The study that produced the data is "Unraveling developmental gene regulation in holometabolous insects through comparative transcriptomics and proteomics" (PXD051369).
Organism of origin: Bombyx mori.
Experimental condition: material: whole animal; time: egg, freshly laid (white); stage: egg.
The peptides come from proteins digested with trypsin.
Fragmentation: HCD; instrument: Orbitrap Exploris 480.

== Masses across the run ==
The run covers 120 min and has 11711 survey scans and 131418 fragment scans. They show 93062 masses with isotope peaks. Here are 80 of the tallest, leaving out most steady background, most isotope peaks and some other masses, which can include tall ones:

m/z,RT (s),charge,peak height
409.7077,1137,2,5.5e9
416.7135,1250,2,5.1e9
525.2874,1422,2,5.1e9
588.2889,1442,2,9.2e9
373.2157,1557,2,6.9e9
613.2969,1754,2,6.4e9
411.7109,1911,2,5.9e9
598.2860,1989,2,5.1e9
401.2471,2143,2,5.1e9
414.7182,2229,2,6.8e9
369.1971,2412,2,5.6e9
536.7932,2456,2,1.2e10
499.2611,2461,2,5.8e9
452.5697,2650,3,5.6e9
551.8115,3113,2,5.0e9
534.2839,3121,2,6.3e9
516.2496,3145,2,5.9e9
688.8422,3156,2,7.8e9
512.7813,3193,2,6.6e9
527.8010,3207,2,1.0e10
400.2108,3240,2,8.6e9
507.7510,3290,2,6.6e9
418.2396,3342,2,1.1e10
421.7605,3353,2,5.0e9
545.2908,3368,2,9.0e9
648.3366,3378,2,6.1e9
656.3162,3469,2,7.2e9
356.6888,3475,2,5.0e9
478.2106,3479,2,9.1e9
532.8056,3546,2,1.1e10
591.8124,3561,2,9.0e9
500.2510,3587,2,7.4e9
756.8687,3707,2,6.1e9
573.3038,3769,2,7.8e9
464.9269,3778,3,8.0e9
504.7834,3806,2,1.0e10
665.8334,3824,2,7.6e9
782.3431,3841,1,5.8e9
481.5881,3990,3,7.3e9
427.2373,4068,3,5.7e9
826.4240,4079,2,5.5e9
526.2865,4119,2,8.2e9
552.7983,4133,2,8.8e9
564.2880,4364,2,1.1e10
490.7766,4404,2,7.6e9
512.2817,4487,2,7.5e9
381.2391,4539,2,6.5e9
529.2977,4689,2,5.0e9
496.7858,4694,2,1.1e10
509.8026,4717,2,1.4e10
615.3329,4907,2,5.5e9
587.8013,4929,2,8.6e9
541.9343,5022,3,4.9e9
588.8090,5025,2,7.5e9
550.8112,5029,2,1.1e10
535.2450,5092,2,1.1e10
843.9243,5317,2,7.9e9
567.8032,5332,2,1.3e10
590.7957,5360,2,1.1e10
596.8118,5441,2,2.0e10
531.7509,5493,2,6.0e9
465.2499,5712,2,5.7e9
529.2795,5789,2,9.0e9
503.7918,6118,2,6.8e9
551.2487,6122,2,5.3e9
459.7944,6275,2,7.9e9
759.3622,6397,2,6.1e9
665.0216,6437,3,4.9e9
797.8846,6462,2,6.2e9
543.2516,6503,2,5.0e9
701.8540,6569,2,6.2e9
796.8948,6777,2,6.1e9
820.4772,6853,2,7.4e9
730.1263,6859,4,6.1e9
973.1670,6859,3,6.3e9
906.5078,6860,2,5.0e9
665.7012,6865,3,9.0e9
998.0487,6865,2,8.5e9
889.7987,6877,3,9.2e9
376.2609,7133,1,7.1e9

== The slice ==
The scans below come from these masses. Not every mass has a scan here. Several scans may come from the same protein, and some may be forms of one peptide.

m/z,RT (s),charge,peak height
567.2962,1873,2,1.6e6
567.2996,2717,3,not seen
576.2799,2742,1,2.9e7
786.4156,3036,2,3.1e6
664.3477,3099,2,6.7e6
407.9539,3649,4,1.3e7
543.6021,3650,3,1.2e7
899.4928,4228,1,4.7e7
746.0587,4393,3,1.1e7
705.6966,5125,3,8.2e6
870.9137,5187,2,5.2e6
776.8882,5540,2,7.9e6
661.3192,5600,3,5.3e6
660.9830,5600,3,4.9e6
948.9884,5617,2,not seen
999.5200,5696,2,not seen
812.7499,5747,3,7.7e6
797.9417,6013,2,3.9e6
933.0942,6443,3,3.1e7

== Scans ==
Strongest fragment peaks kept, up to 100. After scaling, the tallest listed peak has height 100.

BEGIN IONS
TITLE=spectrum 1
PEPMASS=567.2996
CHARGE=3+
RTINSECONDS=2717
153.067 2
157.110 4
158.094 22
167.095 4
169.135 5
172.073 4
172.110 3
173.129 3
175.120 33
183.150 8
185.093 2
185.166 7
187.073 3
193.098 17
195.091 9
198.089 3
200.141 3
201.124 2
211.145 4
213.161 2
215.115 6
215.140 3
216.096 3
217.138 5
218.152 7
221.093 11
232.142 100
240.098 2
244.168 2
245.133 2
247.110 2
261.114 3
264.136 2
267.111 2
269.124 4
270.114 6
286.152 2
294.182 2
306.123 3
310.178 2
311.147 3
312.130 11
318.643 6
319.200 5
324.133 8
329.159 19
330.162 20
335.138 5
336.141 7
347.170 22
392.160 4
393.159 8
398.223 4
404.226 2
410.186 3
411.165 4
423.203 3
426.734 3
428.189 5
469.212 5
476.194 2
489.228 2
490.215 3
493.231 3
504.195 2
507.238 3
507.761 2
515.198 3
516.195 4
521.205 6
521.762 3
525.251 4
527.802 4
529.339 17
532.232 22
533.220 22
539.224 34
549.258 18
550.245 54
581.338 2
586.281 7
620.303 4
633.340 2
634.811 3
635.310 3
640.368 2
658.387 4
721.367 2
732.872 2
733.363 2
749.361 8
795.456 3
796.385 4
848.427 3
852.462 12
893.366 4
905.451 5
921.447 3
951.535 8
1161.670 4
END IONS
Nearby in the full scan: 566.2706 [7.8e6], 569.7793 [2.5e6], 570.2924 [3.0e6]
Assignment: HGESQPLVGHEPITAK
Confidence in the match: 99%
What each peak is:
| m/z | ion |
|---|---|
| 539.224 | b(5) |
| 529.339 | y(5) |
| 852.462 | y(8) |
| 195.091 | b(2) |
| 324.133 | b(3) |
| 749.361 | b(7) |
| 393.159 | b(4)-H2O |
| 951.535 | y(9) |
| 586.281 | b(11)++ |
| 218.152 | y(2) |
| 270.114 | b(5)++ |
| 318.643 | b(6)++ |
| 319.200 | y(3) |
| 905.451 | b(9) |
| 167.095 | a(2) |
| 398.223 | y(7)++ |
| 658.387 | y(6) |
| 1161.670 | y(11) |
| 411.165 | b(4) |
| 848.427 | b(8) |
| 200.141 | y(2)-H2O |
| 306.123 | b(3)-H2O |
| 521.762 | b(10)++ |
| 635.310 | b(12)++ isotope |
| 261.114 | b(5)-H2O++ |
| 634.811 | b(12)++ |
| 426.734 | y(8)++ |
| 423.203 | internal VGHE |
| 640.368 | y(6)-H2O |
| 733.363 | b(14)-NH3++ |
| 721.367 | a(7) |
| 201.124 | y(2)-NH3 |
| 633.340 | internal PLVGHE |
| 581.338 | y(11)++ |
| 732.872 | b(14)-H2O++ |

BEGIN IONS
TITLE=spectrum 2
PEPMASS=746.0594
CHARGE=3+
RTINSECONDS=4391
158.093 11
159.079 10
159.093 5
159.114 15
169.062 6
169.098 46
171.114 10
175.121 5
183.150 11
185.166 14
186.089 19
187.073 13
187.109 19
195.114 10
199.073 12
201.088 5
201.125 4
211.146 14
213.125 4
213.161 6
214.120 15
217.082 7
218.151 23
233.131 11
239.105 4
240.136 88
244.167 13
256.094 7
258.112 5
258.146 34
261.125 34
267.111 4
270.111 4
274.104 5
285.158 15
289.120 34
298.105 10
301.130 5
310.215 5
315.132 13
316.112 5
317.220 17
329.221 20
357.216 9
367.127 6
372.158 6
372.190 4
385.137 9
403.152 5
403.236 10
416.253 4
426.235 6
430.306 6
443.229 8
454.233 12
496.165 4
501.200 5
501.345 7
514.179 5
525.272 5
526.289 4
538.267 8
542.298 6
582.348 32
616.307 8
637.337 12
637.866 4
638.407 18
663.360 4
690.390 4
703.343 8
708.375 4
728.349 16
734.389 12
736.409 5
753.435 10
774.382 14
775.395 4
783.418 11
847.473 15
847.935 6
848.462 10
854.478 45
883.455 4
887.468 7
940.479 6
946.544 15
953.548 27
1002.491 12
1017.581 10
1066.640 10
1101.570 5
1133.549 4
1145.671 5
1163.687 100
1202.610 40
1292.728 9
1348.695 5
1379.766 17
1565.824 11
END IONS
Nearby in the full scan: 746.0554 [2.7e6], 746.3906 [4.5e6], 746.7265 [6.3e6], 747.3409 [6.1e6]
Assignment: VSAVNAEGESEPLVTDHAIVAK
Confidence in the match: 99%
What each peak is:
| m/z | ion |
|---|---|
| 1163.687 | y(11) |
| 240.136 | b(3)-H2O |
| 169.098 | b(2)-H2O |
| 854.478 | y(8) |
| 258.146 | b(3) |
| 582.348 | y(11)++ |
| 953.548 | y(9) |
| 218.151 | y(2) |
| 329.221 | a(4) |
| 187.109 | b(2) |
| 186.089 | internal NA |
| 638.407 | y(6) |
| 1379.766 | y(13) |
| 317.220 | y(3) |
| 159.114 | y(3)++ |
| 214.120 | internal VN |
| 285.158 | internal AVN |
| 185.166 | internal LV-CO |
| 211.146 | internal PL |
| 315.132 | internal NAE |
| 187.073 | internal EG |
| 199.073 | internal ES-H2O |
| 454.233 | b(5)-NH3 |
| 1565.824 | y(15) |
| 783.418 | y(15)++ |
| 183.150 | internal PL-CO |
| 158.093 | internal NA-CO |
| 159.079 | internal SA |
| 753.435 | y(7) |
| 171.114 | internal AV |
| 1066.640 | y(10) |
| 1292.728 | y(12) |
| 357.216 | b(4) |
| 256.094 | internal GES-H2O |
| 217.082 | internal ES |
| 501.345 | y(5) |
| 940.479 | y(18)++ |
| 213.161 | internal LV |
| 430.306 | y(4) |
| 169.062 | internal EG-H2O |
| 847.935 | y(16)++ |
| 542.298 | b(6) |
| 1145.671 | y(11)-H2O |
| 736.409 | y(7)-NH3 |
| 201.088 | internal AE |
| 274.104 | internal GES |
| 525.272 | b(6)-NH3 |
| 258.112 | internal AEG |
| 310.215 | internal PLV |
| 403.152 | internal EGES |
| 883.455 | y(17)++ |
| 526.289 | internal PLVTD |
| 690.390 | y(13)++ |
| 637.866 | y(12)-H2O++ |
| 372.190 | internal SAVN |
| 201.125 | y(2)-NH3 |

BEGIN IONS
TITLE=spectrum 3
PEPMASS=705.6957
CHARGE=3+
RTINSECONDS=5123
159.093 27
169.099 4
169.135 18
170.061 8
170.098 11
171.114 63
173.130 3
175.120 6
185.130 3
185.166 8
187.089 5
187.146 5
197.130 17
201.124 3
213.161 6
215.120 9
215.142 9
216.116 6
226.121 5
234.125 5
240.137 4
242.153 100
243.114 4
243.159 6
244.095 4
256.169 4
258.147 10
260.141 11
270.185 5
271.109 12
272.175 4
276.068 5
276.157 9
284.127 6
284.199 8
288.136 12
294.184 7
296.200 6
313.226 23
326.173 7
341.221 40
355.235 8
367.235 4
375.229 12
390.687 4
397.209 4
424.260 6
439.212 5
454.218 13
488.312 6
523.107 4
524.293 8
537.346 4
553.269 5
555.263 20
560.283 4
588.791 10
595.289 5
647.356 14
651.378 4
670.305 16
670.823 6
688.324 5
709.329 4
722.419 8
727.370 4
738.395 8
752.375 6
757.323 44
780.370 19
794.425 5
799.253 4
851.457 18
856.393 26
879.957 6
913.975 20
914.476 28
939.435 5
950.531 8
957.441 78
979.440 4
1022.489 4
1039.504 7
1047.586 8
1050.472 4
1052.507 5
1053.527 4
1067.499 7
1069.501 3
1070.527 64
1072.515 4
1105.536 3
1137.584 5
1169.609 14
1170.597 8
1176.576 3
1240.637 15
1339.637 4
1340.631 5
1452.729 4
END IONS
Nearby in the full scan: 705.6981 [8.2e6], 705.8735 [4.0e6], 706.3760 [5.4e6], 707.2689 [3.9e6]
Assignment: WTPPREDGGAPVEAYIVEK picked at isotope +1
Confidence in the match: 99%
What each peak is:
| m/z | ion |
|---|---|
| 914.476 | y(17)++ isotope |
| 159.093 | imm(W) |
| 913.975 | y(17)++ |
| 851.457 | y(7) |
| 375.229 | y(3) |
| 288.136 | b(2) |
| 260.141 | a(2) |
| 258.147 | y(2)-H2O |
| 276.157 | y(2) |
| 524.293 | y(9)++ |
| 950.531 | y(8) |
| 722.419 | y(6) |
| 1047.586 | y(9) |
| 1067.499 | b(10) |
| 1039.504 | a(10) |
| 488.312 | y(4) |
| 688.324 | b(13)-NH3++ |
| 939.435 | b(8) |
| 651.378 | y(5) |
| 1050.472 | b(10)-NH3 |
| 979.440 | b(9)-NH3 |

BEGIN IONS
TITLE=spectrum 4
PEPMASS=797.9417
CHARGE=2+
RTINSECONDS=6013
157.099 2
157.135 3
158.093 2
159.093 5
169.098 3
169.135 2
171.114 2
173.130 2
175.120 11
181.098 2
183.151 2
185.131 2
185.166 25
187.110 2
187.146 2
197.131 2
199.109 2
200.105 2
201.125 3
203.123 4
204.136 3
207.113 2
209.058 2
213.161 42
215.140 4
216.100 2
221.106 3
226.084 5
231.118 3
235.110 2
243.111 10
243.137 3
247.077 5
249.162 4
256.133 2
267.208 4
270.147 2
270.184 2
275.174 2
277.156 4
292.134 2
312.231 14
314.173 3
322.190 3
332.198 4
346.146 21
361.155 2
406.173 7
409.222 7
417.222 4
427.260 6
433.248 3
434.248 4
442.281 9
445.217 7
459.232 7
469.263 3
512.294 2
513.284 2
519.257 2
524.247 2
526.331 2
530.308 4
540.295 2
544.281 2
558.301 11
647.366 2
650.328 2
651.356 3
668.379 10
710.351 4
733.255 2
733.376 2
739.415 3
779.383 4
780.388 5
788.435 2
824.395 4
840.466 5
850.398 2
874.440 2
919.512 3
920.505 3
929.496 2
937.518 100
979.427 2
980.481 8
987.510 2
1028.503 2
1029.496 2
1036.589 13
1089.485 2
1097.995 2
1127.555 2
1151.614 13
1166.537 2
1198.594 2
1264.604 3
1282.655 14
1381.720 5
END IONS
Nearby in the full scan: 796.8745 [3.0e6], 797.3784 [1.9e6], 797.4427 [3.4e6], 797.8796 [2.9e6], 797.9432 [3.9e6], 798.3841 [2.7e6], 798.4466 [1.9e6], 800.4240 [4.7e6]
Assignment: VLVMDVPTAPEGPLR picked at isotope +1
Confidence in the match: 99%
What each peak is:
| m/z | ion |
|---|---|
| 937.518 | y(9) |
| 213.161 | b(2) |
| 185.166 | a(2) |
| 346.146 | internal VMD |
| 312.231 | b(3) |
| 1282.655 | y(12) |
| 1151.614 | y(11) |
| 1036.589 | y(10) |
| 175.120 | y(1) |
| 558.301 | b(5) |
| 668.379 | y(6) |
| 442.281 | y(4) |
| 459.232 | internal LVMD |
| 445.217 | internal VMDV |
| 1381.720 | y(13) |
| 840.466 | y(8) |
| 247.077 | internal MD |
| 203.123 | internal VM-CO |
| 530.308 | a(5) |
| 231.118 | internal VM |
| 739.415 | y(7) |
| 169.098 | internal AP |
| 651.356 | y(6)-NH3 |
| 469.263 | y(9)++ |
| 919.512 | y(9)-H2O |
| 171.114 | internal PT-CO |
| 158.093 | y(1)-NH3 |
| 197.131 | internal VP |
| 540.295 | b(5)-H2O |
| 169.135 | internal VP-CO |
| 788.435 | prec-H2O++ |
| 181.098 | internal PT-H2O |
| 199.109 | internal PT |
| 270.147 | internal PTA |

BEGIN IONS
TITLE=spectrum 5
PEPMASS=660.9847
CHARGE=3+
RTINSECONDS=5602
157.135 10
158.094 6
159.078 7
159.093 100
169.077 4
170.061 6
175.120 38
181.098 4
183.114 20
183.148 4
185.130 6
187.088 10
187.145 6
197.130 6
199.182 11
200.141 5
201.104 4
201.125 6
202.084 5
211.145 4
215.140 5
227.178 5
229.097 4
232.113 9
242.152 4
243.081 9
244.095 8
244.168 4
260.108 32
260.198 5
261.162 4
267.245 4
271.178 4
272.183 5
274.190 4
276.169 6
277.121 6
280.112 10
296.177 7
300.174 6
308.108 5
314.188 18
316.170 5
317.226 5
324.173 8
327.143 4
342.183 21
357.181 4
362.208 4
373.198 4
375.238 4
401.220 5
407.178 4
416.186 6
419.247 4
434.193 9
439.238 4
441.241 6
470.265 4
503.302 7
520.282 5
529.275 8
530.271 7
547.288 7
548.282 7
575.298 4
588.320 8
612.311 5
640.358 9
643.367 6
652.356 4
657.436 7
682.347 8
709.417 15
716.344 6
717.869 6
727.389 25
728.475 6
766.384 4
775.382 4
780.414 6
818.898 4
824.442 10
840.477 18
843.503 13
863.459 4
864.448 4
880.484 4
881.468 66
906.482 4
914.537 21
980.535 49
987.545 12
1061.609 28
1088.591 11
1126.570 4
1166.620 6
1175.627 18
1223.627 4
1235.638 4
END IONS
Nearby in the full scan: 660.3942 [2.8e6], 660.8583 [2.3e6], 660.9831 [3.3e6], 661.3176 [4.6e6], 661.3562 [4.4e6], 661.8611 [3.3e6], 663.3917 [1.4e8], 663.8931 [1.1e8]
Assignment: GTWSDAGMSTFLSHQVTR
Confidence in the match: 99%
What each peak is:
| m/z | ion |
|---|---|
| 159.093 | imm(W) |
| 175.120 | y(1) |
| 727.389 | y(6) |
| 840.477 | y(7) |
| 1175.627 | y(10) |
| 987.545 | y(8) |
| 1088.591 | y(9) |
| 640.358 | y(5) |
| 244.095 | internal DAG |
| 682.347 | y(12)++ |
| 588.320 | y(10)++ |
| 503.302 | y(4) |
| 159.078 | b(2) |
| 276.169 | y(2) |
| 717.869 | y(13)++ |
| 158.094 | y(1)-NH3 |
| 362.208 | internal TFL |
| 818.898 | y(15)++ |
| 775.382 | y(14)++ |
| 375.238 | y(3) |
| 766.384 | y(14)-H2O++ |
Another precursor seems to contribute: VC(+57.02)FADAGLQVIK (2+), giving b(2) 260.108, y(2) 260.198, b(3) 407.178, y(6) 657.436, y(7) 728.475, y(8) 843.503, y(9) 914.537, y(10) 1061.609

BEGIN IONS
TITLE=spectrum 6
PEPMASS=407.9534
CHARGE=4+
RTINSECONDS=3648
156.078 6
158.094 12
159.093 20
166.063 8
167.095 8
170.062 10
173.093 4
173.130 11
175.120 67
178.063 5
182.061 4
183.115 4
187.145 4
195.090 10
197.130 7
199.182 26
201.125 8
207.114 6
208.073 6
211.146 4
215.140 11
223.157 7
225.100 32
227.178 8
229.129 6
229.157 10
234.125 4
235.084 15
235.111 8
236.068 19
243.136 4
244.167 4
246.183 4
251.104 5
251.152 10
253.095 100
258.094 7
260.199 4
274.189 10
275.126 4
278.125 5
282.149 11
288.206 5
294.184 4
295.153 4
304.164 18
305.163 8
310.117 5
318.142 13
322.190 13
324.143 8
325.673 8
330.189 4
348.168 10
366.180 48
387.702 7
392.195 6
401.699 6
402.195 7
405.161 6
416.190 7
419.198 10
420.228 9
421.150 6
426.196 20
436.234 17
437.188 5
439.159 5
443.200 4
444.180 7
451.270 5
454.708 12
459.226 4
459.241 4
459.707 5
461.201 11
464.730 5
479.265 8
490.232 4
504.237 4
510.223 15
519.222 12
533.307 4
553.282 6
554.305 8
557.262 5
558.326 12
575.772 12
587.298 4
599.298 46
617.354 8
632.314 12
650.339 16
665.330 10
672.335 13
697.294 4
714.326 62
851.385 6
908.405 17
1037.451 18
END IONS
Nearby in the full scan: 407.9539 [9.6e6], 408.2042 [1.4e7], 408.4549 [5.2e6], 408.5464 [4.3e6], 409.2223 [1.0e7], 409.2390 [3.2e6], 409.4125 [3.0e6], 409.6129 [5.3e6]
Assignment: IDHLIEGHDYNFR
Confidence in the match: 99%
What each peak is:
| m/z | ion |
|---|---|
| 175.120 | y(1) |
| 714.326 | y(5) |
| 366.180 | b(3) |
| 599.298 | y(4) |
| 426.196 | y(6)++ |
| 1037.451 | y(8) |
| 908.405 | y(7) |
| 436.234 | y(3) |
| 510.223 | y(8)-H2O++ |
| 322.190 | y(2) |
| 632.314 | y(10)++ |
| 454.708 | y(7)++ |
| 575.772 | y(9)++ |
| 158.094 | y(1)-NH3 |
| 348.168 | b(3)-H2O |
| 305.163 | y(2)-NH3 |
| 479.265 | b(4) |
| 201.125 | a(2) |
| 851.385 | y(6) |
| 310.117 | internal GHD |
| 451.270 | a(4) |
| 439.159 | internal EGHD |
| 697.294 | y(5)-NH3 |

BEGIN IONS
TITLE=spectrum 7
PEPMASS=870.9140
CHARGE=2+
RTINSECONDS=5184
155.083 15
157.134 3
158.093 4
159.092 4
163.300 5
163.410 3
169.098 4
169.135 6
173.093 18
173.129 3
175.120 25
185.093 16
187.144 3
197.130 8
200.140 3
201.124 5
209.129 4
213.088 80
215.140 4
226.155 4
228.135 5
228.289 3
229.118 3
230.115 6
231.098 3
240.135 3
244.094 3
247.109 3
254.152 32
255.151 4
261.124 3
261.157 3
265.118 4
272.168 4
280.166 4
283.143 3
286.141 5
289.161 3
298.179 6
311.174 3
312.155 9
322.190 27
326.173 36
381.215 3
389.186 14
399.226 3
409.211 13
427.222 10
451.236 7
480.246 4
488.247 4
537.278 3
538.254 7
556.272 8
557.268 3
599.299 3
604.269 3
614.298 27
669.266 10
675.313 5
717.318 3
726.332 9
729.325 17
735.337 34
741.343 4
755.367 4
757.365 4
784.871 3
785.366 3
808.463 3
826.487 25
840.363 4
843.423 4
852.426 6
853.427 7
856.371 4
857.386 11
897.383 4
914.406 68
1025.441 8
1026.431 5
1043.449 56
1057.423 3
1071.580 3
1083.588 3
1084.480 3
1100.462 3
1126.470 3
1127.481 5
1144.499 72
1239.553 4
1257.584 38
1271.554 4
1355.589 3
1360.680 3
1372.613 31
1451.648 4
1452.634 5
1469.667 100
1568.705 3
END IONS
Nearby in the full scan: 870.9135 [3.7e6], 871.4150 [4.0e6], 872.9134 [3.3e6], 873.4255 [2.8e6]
Assignment: ATVPDLTEGQDYEFR
Confidence in the match: 99%
What each peak is:
| m/z | ion |
|---|---|
| 1469.667 | y(12) |
| 213.088 | internal PD |
| 1144.499 | y(9) |
| 914.406 | y(7) |
| 1043.449 | y(8) |
| 1257.584 | y(10) |
| 326.173 | internal PDL |
| 735.337 | y(12)++ |
| 254.152 | b(3)-H2O |
| 1372.613 | y(11) |
| 614.298 | y(4) |
| 322.190 | y(2) |
| 175.120 | y(1) |
| 173.093 | b(2) |
| 729.325 | y(5) |
| 185.093 | internal PD-CO |
| 155.083 | b(2)-H2O |
| 857.386 | y(6) |
| 427.222 | internal PDLT |
| 726.332 | y(12)-H2O++ |
| 312.155 | internal VPD |
| 1025.441 | y(8)-H2O |
| 197.130 | internal VP |
| 451.236 | y(3) |
| 298.179 | internal TVP |
| 169.135 | internal VP-CO |
| 1026.431 | y(8)-NH3 |
| 1127.481 | y(9)-NH3 |
| 1452.634 | y(12)-NH3 |
| 201.124 | internal TV |
| 215.140 | internal LT |
| 840.363 | y(6)-NH3 |
| 897.383 | y(7)-NH3 |
| 280.166 | internal TVP-H2O |
| 1451.648 | y(12)-H2O |
| 158.093 | y(1)-NH3 |
| 785.366 | y(13)++ isotope |
| 231.098 | internal TE |
| 187.144 | internal LT-CO |
| 784.871 | y(13)++ |
| 229.118 | internal DL |
| 173.129 | internal TV-CO |
| 244.094 | internal QD |
| 1355.589 | y(11)-NH3 |

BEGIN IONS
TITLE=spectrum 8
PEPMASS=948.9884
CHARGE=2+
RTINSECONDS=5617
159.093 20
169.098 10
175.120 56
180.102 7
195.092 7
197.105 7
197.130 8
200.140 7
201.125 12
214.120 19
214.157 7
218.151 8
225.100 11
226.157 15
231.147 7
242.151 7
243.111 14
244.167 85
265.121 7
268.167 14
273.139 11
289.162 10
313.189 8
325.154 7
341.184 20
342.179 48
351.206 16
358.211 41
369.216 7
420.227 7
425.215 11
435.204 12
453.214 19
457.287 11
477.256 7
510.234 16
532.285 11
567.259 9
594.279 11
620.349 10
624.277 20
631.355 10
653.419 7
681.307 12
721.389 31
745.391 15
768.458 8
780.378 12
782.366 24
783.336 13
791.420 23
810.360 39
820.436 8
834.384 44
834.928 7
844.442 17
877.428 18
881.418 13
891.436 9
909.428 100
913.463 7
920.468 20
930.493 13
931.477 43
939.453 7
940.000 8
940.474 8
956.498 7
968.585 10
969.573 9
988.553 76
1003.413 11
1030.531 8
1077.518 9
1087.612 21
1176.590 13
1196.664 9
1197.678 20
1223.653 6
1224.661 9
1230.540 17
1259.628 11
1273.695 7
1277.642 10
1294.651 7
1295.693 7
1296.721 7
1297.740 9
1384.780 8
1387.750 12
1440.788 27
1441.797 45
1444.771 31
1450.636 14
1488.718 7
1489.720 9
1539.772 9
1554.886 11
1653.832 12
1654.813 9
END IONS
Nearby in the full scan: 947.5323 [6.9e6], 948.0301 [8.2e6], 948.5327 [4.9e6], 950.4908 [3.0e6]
Assignment: DLSHGGGWVPAVTYVNPK
Confidence in the match: 99%
What each peak is:
| m/z | ion |
|---|---|
| 909.428 | b(9) |
| 244.167 | y(2) |
| 988.553 | y(9) |
| 358.211 | y(3) |
| 810.360 | b(8) |
| 721.389 | y(6) |
| 1444.771 | y(14) |
| 782.366 | a(8) |
| 791.420 | y(15)++ |
| 1087.612 | y(10) |
| 341.184 | y(3)-NH3 |
| 624.277 | b(7) |
| 159.093 | imm(W) |
| 214.120 | internal VN |
| 453.214 | b(4) |
| 510.234 | b(5) |
| 226.157 | y(2)-H2O |
| 268.167 | internal VPA |
| 1176.590 | b(12) |
| 435.204 | b(4)-H2O |
| 201.125 | a(2) |
| 1387.750 | y(13) |
| 1653.832 | b(16) |
| 457.287 | y(4) |
| 425.215 | a(4) |
| 225.100 | internal SH |
| 1259.628 | b(13)-H2O |
| 532.285 | internal PAVTY |
| 169.098 | internal PA |
| 620.349 | y(5) |
| 1277.642 | b(13) |
| 567.259 | b(6) |
| 1539.772 | b(15) |
| 1077.518 | b(11) |
| 940.474 | prec-NH3++ |
| 197.130 | internal VP |
| 197.105 | internal SH-CO |
| 834.928 | y(16)++ |
| 1273.695 | y(11) |
| 265.121 | internal TY |
| 369.216 | internal PAVT |

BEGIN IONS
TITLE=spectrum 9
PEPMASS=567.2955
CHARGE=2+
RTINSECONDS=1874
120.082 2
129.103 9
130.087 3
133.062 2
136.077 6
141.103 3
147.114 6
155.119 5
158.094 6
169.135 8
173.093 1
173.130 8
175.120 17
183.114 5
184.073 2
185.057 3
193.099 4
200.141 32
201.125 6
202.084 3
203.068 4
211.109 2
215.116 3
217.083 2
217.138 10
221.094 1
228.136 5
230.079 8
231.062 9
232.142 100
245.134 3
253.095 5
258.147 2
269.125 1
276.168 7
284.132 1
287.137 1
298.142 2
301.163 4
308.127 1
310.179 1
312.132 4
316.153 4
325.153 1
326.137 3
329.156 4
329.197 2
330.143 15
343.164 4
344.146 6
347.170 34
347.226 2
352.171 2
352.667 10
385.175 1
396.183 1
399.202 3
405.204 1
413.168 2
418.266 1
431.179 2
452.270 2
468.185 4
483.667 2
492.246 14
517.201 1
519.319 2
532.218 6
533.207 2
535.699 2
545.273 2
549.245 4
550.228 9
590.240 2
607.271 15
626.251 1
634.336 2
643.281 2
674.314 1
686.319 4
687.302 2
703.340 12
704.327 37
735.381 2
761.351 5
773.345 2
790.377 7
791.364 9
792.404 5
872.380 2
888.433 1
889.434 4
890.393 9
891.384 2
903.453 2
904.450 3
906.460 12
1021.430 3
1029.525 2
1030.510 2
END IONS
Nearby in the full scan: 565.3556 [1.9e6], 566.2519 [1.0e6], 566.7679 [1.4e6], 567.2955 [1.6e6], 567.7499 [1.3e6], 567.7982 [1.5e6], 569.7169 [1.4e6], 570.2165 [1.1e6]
Assignment: NINGTDTATVK
Confidence in the match: 90%
What each peak is:
| m/z | ion |
|---|---|
| 200.141 | a(2) |
| 906.460 | y(9) |
| 129.103 | y(1)-H2O |
| 147.114 | y(1) |
| 792.404 | y(8) |
| 228.136 | b(2) |
| 889.434 | y(9)-NH3 |
| 130.087 | y(1)-NH3 |
| 399.202 | b(4) |
| 519.319 | y(5) |
| 347.226 | y(3) |
| 735.381 | y(7) |
| 634.336 | y(6) |
| 211.109 | b(2)-NH3 |
| 325.153 | b(3)-NH3 |
| 418.266 | y(4) |
| 888.433 | y(9)-H2O |

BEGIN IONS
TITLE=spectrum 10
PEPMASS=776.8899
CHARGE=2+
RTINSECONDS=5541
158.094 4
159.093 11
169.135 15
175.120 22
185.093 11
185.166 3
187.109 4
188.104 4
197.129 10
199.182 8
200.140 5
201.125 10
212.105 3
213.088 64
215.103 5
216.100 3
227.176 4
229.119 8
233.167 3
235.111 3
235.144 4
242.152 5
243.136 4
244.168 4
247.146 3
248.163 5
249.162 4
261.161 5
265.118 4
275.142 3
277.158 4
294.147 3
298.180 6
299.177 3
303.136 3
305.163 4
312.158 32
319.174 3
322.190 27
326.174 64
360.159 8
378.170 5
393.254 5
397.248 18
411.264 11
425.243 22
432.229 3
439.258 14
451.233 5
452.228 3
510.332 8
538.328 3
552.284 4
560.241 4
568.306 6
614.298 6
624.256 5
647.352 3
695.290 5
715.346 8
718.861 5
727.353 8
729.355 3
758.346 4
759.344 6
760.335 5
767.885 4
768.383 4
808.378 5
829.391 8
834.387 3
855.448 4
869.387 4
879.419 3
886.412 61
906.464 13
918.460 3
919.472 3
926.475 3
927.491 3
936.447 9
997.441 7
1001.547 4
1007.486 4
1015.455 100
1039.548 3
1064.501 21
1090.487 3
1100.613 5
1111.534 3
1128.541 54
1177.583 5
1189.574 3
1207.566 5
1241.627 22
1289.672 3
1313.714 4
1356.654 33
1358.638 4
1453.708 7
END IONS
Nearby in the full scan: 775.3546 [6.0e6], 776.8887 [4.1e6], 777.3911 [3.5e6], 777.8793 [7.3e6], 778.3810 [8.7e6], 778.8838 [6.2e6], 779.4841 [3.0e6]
Assignment: VPDLIEGNTYEFR
Confidence in the match: 99%
What each peak is:
| m/z | ion |
|---|---|
| 1015.455 | y(8) |
| 326.174 | internal PDL |
| 213.088 | internal PD |
| 886.412 | y(7) |
| 1128.541 | y(9) |
| 1356.654 | y(11) |
| 312.158 | b(3) |
| 322.190 | y(2) |
| 175.120 | y(1) |
| 1241.627 | y(10) |
| 425.243 | b(4) |
| 397.248 | a(4) |
| 169.135 | a(2) |
| 439.258 | internal PDLI |
| 185.093 | internal PD-CO |
| 201.125 | internal DL-CO |
| 197.129 | b(2) |
| 229.119 | internal DL |
| 199.182 | internal LI-CO |
| 510.332 | a(5) |
| 829.391 | y(6) |
| 715.346 | y(5) |
| 727.353 | y(12)++ |
| 1453.708 | y(12) |
| 997.441 | y(8)-H2O |
| 614.298 | y(4) |
| 568.306 | internal PDLIE |
| 451.233 | y(3) |
| 305.163 | y(2)-NH3 |
| 188.104 | internal NT-CO |
| 158.094 | y(1)-NH3 |
| 243.136 | internal IE |
| 265.118 | internal TY |
| 768.383 | prec-NH3++ |
| 227.176 | internal LI |
| 869.387 | y(7)-NH3 |
| 767.885 | prec-H2O++ |
| 216.100 | internal NT |
| 294.147 | b(3)-H2O |
| 538.328 | b(5) |

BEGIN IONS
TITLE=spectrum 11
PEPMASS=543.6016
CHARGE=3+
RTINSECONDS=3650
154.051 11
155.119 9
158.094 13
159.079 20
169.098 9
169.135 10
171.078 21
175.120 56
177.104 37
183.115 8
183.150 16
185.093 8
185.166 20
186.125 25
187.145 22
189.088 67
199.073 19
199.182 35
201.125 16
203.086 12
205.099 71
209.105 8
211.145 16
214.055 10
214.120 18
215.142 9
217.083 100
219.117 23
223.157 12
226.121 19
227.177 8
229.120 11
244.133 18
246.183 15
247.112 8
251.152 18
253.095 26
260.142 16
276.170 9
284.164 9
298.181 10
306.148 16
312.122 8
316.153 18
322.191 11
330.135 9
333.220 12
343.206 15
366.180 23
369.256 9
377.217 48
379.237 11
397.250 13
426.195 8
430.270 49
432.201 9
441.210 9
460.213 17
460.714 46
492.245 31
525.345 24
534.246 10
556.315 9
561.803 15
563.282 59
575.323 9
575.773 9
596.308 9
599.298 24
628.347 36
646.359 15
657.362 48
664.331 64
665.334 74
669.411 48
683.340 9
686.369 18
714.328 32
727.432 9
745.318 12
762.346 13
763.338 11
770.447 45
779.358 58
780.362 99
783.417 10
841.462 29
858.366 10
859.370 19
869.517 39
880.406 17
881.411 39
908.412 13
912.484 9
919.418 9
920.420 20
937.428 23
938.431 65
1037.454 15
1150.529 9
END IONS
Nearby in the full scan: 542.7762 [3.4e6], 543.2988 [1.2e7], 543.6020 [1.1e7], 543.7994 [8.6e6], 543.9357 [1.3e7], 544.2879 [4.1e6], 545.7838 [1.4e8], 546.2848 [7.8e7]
The same neutral mass as scan 6, at another charge and at about the same time. Shared peaks include scan 6's y(1), y(2), y(4), y(5), y(6)++, y(7), y(8) and y(9)++.
Assignment: IDHLIEGHDYNFR
Confidence in the match: 90%
What each peak is:
| m/z | ion |
|---|---|
| 175.120 | y(1) |
| 714.328 | y(5) |
| 599.298 | y(4) |
| 366.180 | b(3) |
| 201.125 | a(2) |
| 1037.454 | y(8) |
| 158.094 | y(1)-NH3 |
| 908.412 | y(7) |
| 322.191 | y(2) |
| 229.120 | b(2) |
| 1150.529 | y(9) |
| 575.773 | y(9)++ |
| 426.195 | y(6)++ |

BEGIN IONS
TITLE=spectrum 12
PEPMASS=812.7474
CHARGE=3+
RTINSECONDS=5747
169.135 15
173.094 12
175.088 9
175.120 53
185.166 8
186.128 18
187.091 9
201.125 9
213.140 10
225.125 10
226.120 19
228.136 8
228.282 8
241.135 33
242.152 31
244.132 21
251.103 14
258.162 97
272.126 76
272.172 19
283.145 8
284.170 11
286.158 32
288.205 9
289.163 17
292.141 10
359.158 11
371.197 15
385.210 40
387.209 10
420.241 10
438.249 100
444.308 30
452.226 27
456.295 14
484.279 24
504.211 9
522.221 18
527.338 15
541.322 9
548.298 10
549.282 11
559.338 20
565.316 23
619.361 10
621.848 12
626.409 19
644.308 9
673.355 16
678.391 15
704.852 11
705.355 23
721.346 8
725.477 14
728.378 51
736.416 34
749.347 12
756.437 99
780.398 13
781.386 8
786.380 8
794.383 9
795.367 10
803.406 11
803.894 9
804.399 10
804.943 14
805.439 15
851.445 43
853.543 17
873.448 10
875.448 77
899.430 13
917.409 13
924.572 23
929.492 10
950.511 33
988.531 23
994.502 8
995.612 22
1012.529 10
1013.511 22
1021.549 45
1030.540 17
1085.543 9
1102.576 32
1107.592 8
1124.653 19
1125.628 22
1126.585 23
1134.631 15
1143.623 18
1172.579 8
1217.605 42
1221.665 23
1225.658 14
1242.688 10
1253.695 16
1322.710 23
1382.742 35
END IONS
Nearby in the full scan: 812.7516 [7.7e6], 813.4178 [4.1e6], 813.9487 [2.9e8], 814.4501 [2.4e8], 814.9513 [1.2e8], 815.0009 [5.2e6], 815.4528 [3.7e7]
Assignment: WVTAGETDGPVTSLAVDGLQPGHK picked at isotope +1
Confidence in the match: 99%
What each peak is:
| m/z | ion |
|---|---|
| 438.249 | y(4) |
| 258.162 | a(2) |
| 272.126 | internal VDG |
| 1021.549 | y(10) |
| 851.445 | y(8) |
| 385.210 | internal PVTS |
| 736.416 | y(7) |
| 950.511 | y(9) |
| 286.158 | b(2) |
| 1221.665 | y(12) |
| 1322.710 | y(13) |
| 1134.631 | y(11) |
| 917.409 | b(9) |
| 549.282 | y(5)-NH3 |
| 359.158 | internal TAGE |
| 284.170 | y(2) |
| 387.209 | b(3) |
| 420.241 | y(4)-H2O |
| 292.141 | internal PGH |
| 644.308 | b(6) |

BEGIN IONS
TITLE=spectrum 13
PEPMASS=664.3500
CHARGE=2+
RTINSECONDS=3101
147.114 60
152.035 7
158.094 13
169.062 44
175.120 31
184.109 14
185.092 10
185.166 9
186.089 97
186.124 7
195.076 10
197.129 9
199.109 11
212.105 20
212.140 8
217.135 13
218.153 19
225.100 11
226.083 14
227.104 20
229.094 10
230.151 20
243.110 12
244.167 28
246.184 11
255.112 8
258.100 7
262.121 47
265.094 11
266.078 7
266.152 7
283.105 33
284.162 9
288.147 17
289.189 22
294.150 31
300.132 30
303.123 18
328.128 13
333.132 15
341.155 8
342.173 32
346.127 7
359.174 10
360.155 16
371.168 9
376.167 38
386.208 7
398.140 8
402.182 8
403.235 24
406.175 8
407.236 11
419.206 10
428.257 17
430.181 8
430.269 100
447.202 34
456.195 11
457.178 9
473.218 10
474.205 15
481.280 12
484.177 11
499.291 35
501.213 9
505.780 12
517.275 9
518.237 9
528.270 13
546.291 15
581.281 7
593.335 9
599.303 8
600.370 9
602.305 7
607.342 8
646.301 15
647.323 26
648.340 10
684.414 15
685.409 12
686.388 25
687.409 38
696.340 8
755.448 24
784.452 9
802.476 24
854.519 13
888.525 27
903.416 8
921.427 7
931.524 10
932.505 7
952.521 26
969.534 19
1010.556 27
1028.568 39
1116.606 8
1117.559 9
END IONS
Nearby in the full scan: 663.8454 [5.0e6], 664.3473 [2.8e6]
Assignment: NPFDVAGKPGTPK
Confidence in the match: 90%
What each peak is:
| m/z | ion |
|---|---|
| 147.114 | y(1) |
| 499.291 | y(5) |
| 244.167 | y(2) |
| 952.521 | y(10)-NH3 |
| 755.448 | y(8) |
| 212.105 | b(2) |
| 969.534 | y(10) |
| 684.414 | y(7) |
| 474.205 | b(4) |
| 184.109 | a(2) |
| 854.519 | y(9) |
| 481.280 | y(5)-H2O |
| 456.195 | b(4)-H2O |
| 195.076 | b(2)-NH3 |
| 359.174 | b(3) |
| 457.178 | b(4)-NH3 |
| 1116.606 | y(11) |
| 607.342 | y(12)++ |

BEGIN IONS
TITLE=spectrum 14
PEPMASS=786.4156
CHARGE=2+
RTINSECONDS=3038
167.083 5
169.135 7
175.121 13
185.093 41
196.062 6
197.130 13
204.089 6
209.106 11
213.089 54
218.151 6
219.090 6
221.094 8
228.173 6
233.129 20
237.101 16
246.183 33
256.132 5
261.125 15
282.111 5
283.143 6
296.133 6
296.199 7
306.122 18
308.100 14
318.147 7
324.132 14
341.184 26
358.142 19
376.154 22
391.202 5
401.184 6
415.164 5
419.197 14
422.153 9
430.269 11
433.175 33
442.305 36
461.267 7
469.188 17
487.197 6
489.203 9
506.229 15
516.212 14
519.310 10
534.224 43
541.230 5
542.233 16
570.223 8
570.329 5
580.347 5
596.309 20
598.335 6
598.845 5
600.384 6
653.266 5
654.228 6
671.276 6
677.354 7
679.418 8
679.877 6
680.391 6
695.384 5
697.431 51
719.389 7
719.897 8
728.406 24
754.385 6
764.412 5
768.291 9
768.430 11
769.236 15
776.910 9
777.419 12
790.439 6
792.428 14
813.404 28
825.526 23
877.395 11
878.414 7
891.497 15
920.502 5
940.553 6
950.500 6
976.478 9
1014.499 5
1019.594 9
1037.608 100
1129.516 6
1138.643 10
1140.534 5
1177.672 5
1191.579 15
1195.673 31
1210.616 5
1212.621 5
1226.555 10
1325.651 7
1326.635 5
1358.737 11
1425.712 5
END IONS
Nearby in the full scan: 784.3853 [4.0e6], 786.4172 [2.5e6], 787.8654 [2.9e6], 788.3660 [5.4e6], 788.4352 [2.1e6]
Assignment: DPYGTPDKPGTPVVK picked at isotope +1
Confidence in the match: 99%
What each peak is:
| m/z | ion |
|---|---|
| 1037.608 | y(10) |
| 213.089 | b(2) |
| 697.431 | y(7) |
| 534.224 | b(5) |
| 185.093 | a(2) |
| 442.305 | y(4) |
| 246.183 | y(2) |
| 433.175 | b(4) |
| 1195.673 | y(12) |
| 341.184 | internal PDK |
| 728.406 | y(14)++ |
| 825.526 | y(8) |
| 376.154 | b(3) |
| 596.309 | internal PDKPGT |
| 233.129 | internal PY-CO |
| 358.142 | b(3)-H2O |
| 506.229 | b(10)-NH3++ |
| 261.125 | internal PY |
| 419.197 | internal PYGT |
| 516.212 | b(5)-H2O |
| 197.130 | internal PV |
| 1358.737 | y(13) |
| 519.310 | y(10)++ |
| 1138.643 | y(11) |
| 1019.594 | y(10)-H2O |
| 776.910 | prec-H2O++ |
| 679.418 | y(7)-H2O |
| 719.897 | y(14)-NH3++ |
| 221.094 | internal YG |
| 169.135 | internal PV-CO |
| 296.199 | internal PVV |
| 318.147 | internal PYG |
| 719.389 | y(14)-H2O++ |
| 1325.651 | b(13) |
| 598.335 | y(12)++ |
| 228.173 | y(2)-H2O |
| 680.391 | y(7)-NH3 |
| 940.553 | y(9) |
| 679.877 | y(13)++ |
| 1129.516 | b(11) |
| 600.384 | y(6) |
| 1177.672 | y(12)-H2O |
| 256.132 | internal GTP |
| 415.164 | b(4)-H2O |

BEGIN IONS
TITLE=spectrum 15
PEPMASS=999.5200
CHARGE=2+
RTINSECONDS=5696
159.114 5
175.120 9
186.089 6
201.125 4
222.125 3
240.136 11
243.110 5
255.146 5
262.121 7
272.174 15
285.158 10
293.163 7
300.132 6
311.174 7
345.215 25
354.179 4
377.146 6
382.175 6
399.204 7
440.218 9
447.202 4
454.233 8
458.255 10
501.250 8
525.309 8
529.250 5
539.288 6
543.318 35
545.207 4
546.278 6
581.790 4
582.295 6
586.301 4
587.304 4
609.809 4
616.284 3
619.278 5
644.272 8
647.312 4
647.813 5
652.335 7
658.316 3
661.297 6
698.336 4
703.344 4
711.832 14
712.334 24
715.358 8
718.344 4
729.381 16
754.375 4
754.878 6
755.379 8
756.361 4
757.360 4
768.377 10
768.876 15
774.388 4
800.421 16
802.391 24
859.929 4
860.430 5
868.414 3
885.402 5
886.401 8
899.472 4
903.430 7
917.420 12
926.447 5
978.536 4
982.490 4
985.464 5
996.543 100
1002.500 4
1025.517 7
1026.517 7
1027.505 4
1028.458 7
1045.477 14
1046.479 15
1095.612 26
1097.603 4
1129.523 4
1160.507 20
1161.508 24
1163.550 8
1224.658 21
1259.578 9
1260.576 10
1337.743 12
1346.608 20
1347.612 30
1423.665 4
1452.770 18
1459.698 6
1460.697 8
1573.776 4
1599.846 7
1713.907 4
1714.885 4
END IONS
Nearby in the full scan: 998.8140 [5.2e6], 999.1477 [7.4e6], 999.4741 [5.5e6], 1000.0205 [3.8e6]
Assignment: VGQNFDLEVPVAGEPTPTK
Confidence in the match: 99%
What each peak is:
| m/z | ion |
|---|---|
| 996.543 | y(10) |
| 543.318 | y(5) |
| 1095.612 | y(11) |
| 345.215 | y(3) |
| 1224.658 | y(12) |
| 1452.770 | y(14) |
| 800.421 | y(8) |
| 729.381 | y(7) |
| 1337.743 | y(13) |
| 285.158 | b(3) |
| 454.233 | internal PVAGE |
| 644.272 | b(6)-NH3 |
| 525.309 | y(5)-H2O |
| 886.401 | b(8)-NH3 |
| 262.121 | internal NF |
| 399.204 | b(4) |
| 903.430 | b(8) |
| 1599.846 | y(15) |
| 300.132 | internal GQN |
| 546.278 | b(5) |
| 382.175 | b(4)-NH3 |
| 186.089 | internal GQ |
| 377.146 | internal NFD |
| 661.297 | b(6) |
| 243.110 | internal QN |
| 985.464 | b(9)-NH3 |
| 529.250 | b(5)-NH3 |
| 757.360 | b(7)-NH3 |
| 978.536 | y(10)-H2O |
| 447.202 | internal GQNF |
| 774.388 | b(7) |
| 1002.500 | b(9) |

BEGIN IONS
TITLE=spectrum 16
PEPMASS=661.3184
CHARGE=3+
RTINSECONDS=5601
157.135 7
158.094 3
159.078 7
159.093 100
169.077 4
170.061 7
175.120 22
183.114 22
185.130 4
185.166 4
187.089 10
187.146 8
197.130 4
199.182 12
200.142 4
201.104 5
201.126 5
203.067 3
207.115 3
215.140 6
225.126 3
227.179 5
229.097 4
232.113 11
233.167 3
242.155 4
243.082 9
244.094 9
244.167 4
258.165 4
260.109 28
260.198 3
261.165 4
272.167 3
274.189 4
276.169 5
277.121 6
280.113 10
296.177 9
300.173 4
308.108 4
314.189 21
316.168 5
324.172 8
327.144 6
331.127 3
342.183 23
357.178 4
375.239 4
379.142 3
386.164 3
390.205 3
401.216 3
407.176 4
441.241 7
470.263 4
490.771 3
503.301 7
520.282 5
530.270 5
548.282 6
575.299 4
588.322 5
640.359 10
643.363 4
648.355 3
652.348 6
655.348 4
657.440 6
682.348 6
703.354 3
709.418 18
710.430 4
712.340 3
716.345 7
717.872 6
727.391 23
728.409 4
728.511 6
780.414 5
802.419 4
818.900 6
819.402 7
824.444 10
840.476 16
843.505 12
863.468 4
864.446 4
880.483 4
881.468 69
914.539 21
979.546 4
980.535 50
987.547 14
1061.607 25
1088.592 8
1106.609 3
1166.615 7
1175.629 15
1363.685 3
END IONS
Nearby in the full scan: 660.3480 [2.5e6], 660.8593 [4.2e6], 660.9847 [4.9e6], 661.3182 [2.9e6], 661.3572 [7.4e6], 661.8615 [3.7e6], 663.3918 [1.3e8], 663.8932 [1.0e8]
Assignment: GTWSDAGMSTFLSHQVTR picked at isotope +1
Confidence in the match: 99%
What each peak is:
| m/z | ion |
|---|---|
| 159.093 | imm(W) |
| 260.109 | internal AGM |
| 727.391 | y(6) |
| 175.120 | y(1) |
| 840.476 | y(7) |
| 1175.629 | y(10) |
| 987.547 | y(8) |
| 640.359 | y(5) |
| 244.094 | internal DAG |
| 1088.592 | y(9) |
| 503.301 | y(4) |
| 159.078 | b(2) |
| 819.402 | y(15)++ isotope |
| 682.348 | y(12)++ |
| 818.900 | y(15)++ |
| 327.144 | b(3)-H2O |
| 717.872 | y(13)++ |
| 588.322 | y(10)++ |
| 276.169 | y(2) |
| 375.239 | y(3) |
| 1363.685 | y(12) |
| 331.127 | internal SDAG |
| 158.094 | y(1)-NH3 |

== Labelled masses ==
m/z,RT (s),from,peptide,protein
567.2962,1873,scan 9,NINGTDTATVK,Hemolin (A0A8R2M820)
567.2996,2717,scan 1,HGESQPLVGHEPITAK,Hemolin (A0A8R2M820)
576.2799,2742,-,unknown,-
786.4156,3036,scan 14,DPYGTPDKPGTPVVK picked at isotope +1,Hemolin (A0A8R2M820)
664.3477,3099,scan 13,NPFDVAGKPGTPK,Hemolin (A0A8R2M820)
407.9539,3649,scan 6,IDHLIEGHDYNFR,Hemolin (A0A8R2M820)
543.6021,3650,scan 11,IDHLIEGHDYNFR,Hemolin (A0A8R2M820)
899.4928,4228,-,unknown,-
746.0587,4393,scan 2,VSAVNAEGESEPLVTDHAIVAK,Hemolin (A0A8R2M820)
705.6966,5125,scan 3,WTPPREDGGAPVEAYIVEK picked at isotope +1,Hemolin (A0A8R2M820)
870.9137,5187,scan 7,ATVPDLTEGQDYEFR,Hemolin (A0A8R2M820)
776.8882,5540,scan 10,VPDLIEGNTYEFR,Hemolin (A0A8R2M820)
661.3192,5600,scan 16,GTWSDAGMSTFLSHQVTR picked at isotope +1,Hemolin (A0A8R2M820)
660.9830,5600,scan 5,GTWSDAGMSTFLSHQVTR,Hemolin (A0A8R2M820)
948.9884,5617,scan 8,DLSHGGGWVPAVTYVNPK,Hemolin (A0A8R2M820)
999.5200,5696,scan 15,VGQNFDLEVPVAGEPTPTK,Hemolin (A0A8R2M820)
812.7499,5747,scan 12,WVTAGETDGPVTSLAVDGLQPGHK picked at isotope +1,Hemolin (A0A8R2M820)
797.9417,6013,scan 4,VLVMDVPTAPEGPLR picked at isotope +1,Hemolin (A0A8R2M820)
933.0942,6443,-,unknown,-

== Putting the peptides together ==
- Scans 1, 2, 3, 4, 5, 6, 7, 8, 9, 10, 11, 12, 13, 14, 15 and 16: 14 peptides of Hemolin (A0A8R2M820). These scans cover residues 5807-5828, 5854-5872, 6075-6098, 6125-6137, 6191-6203, 6245-6263, 6308-6333, 6385-6397, 6404-6434, 6664-6681, 6778-6792 and 6954-6971 of its 9878 residues.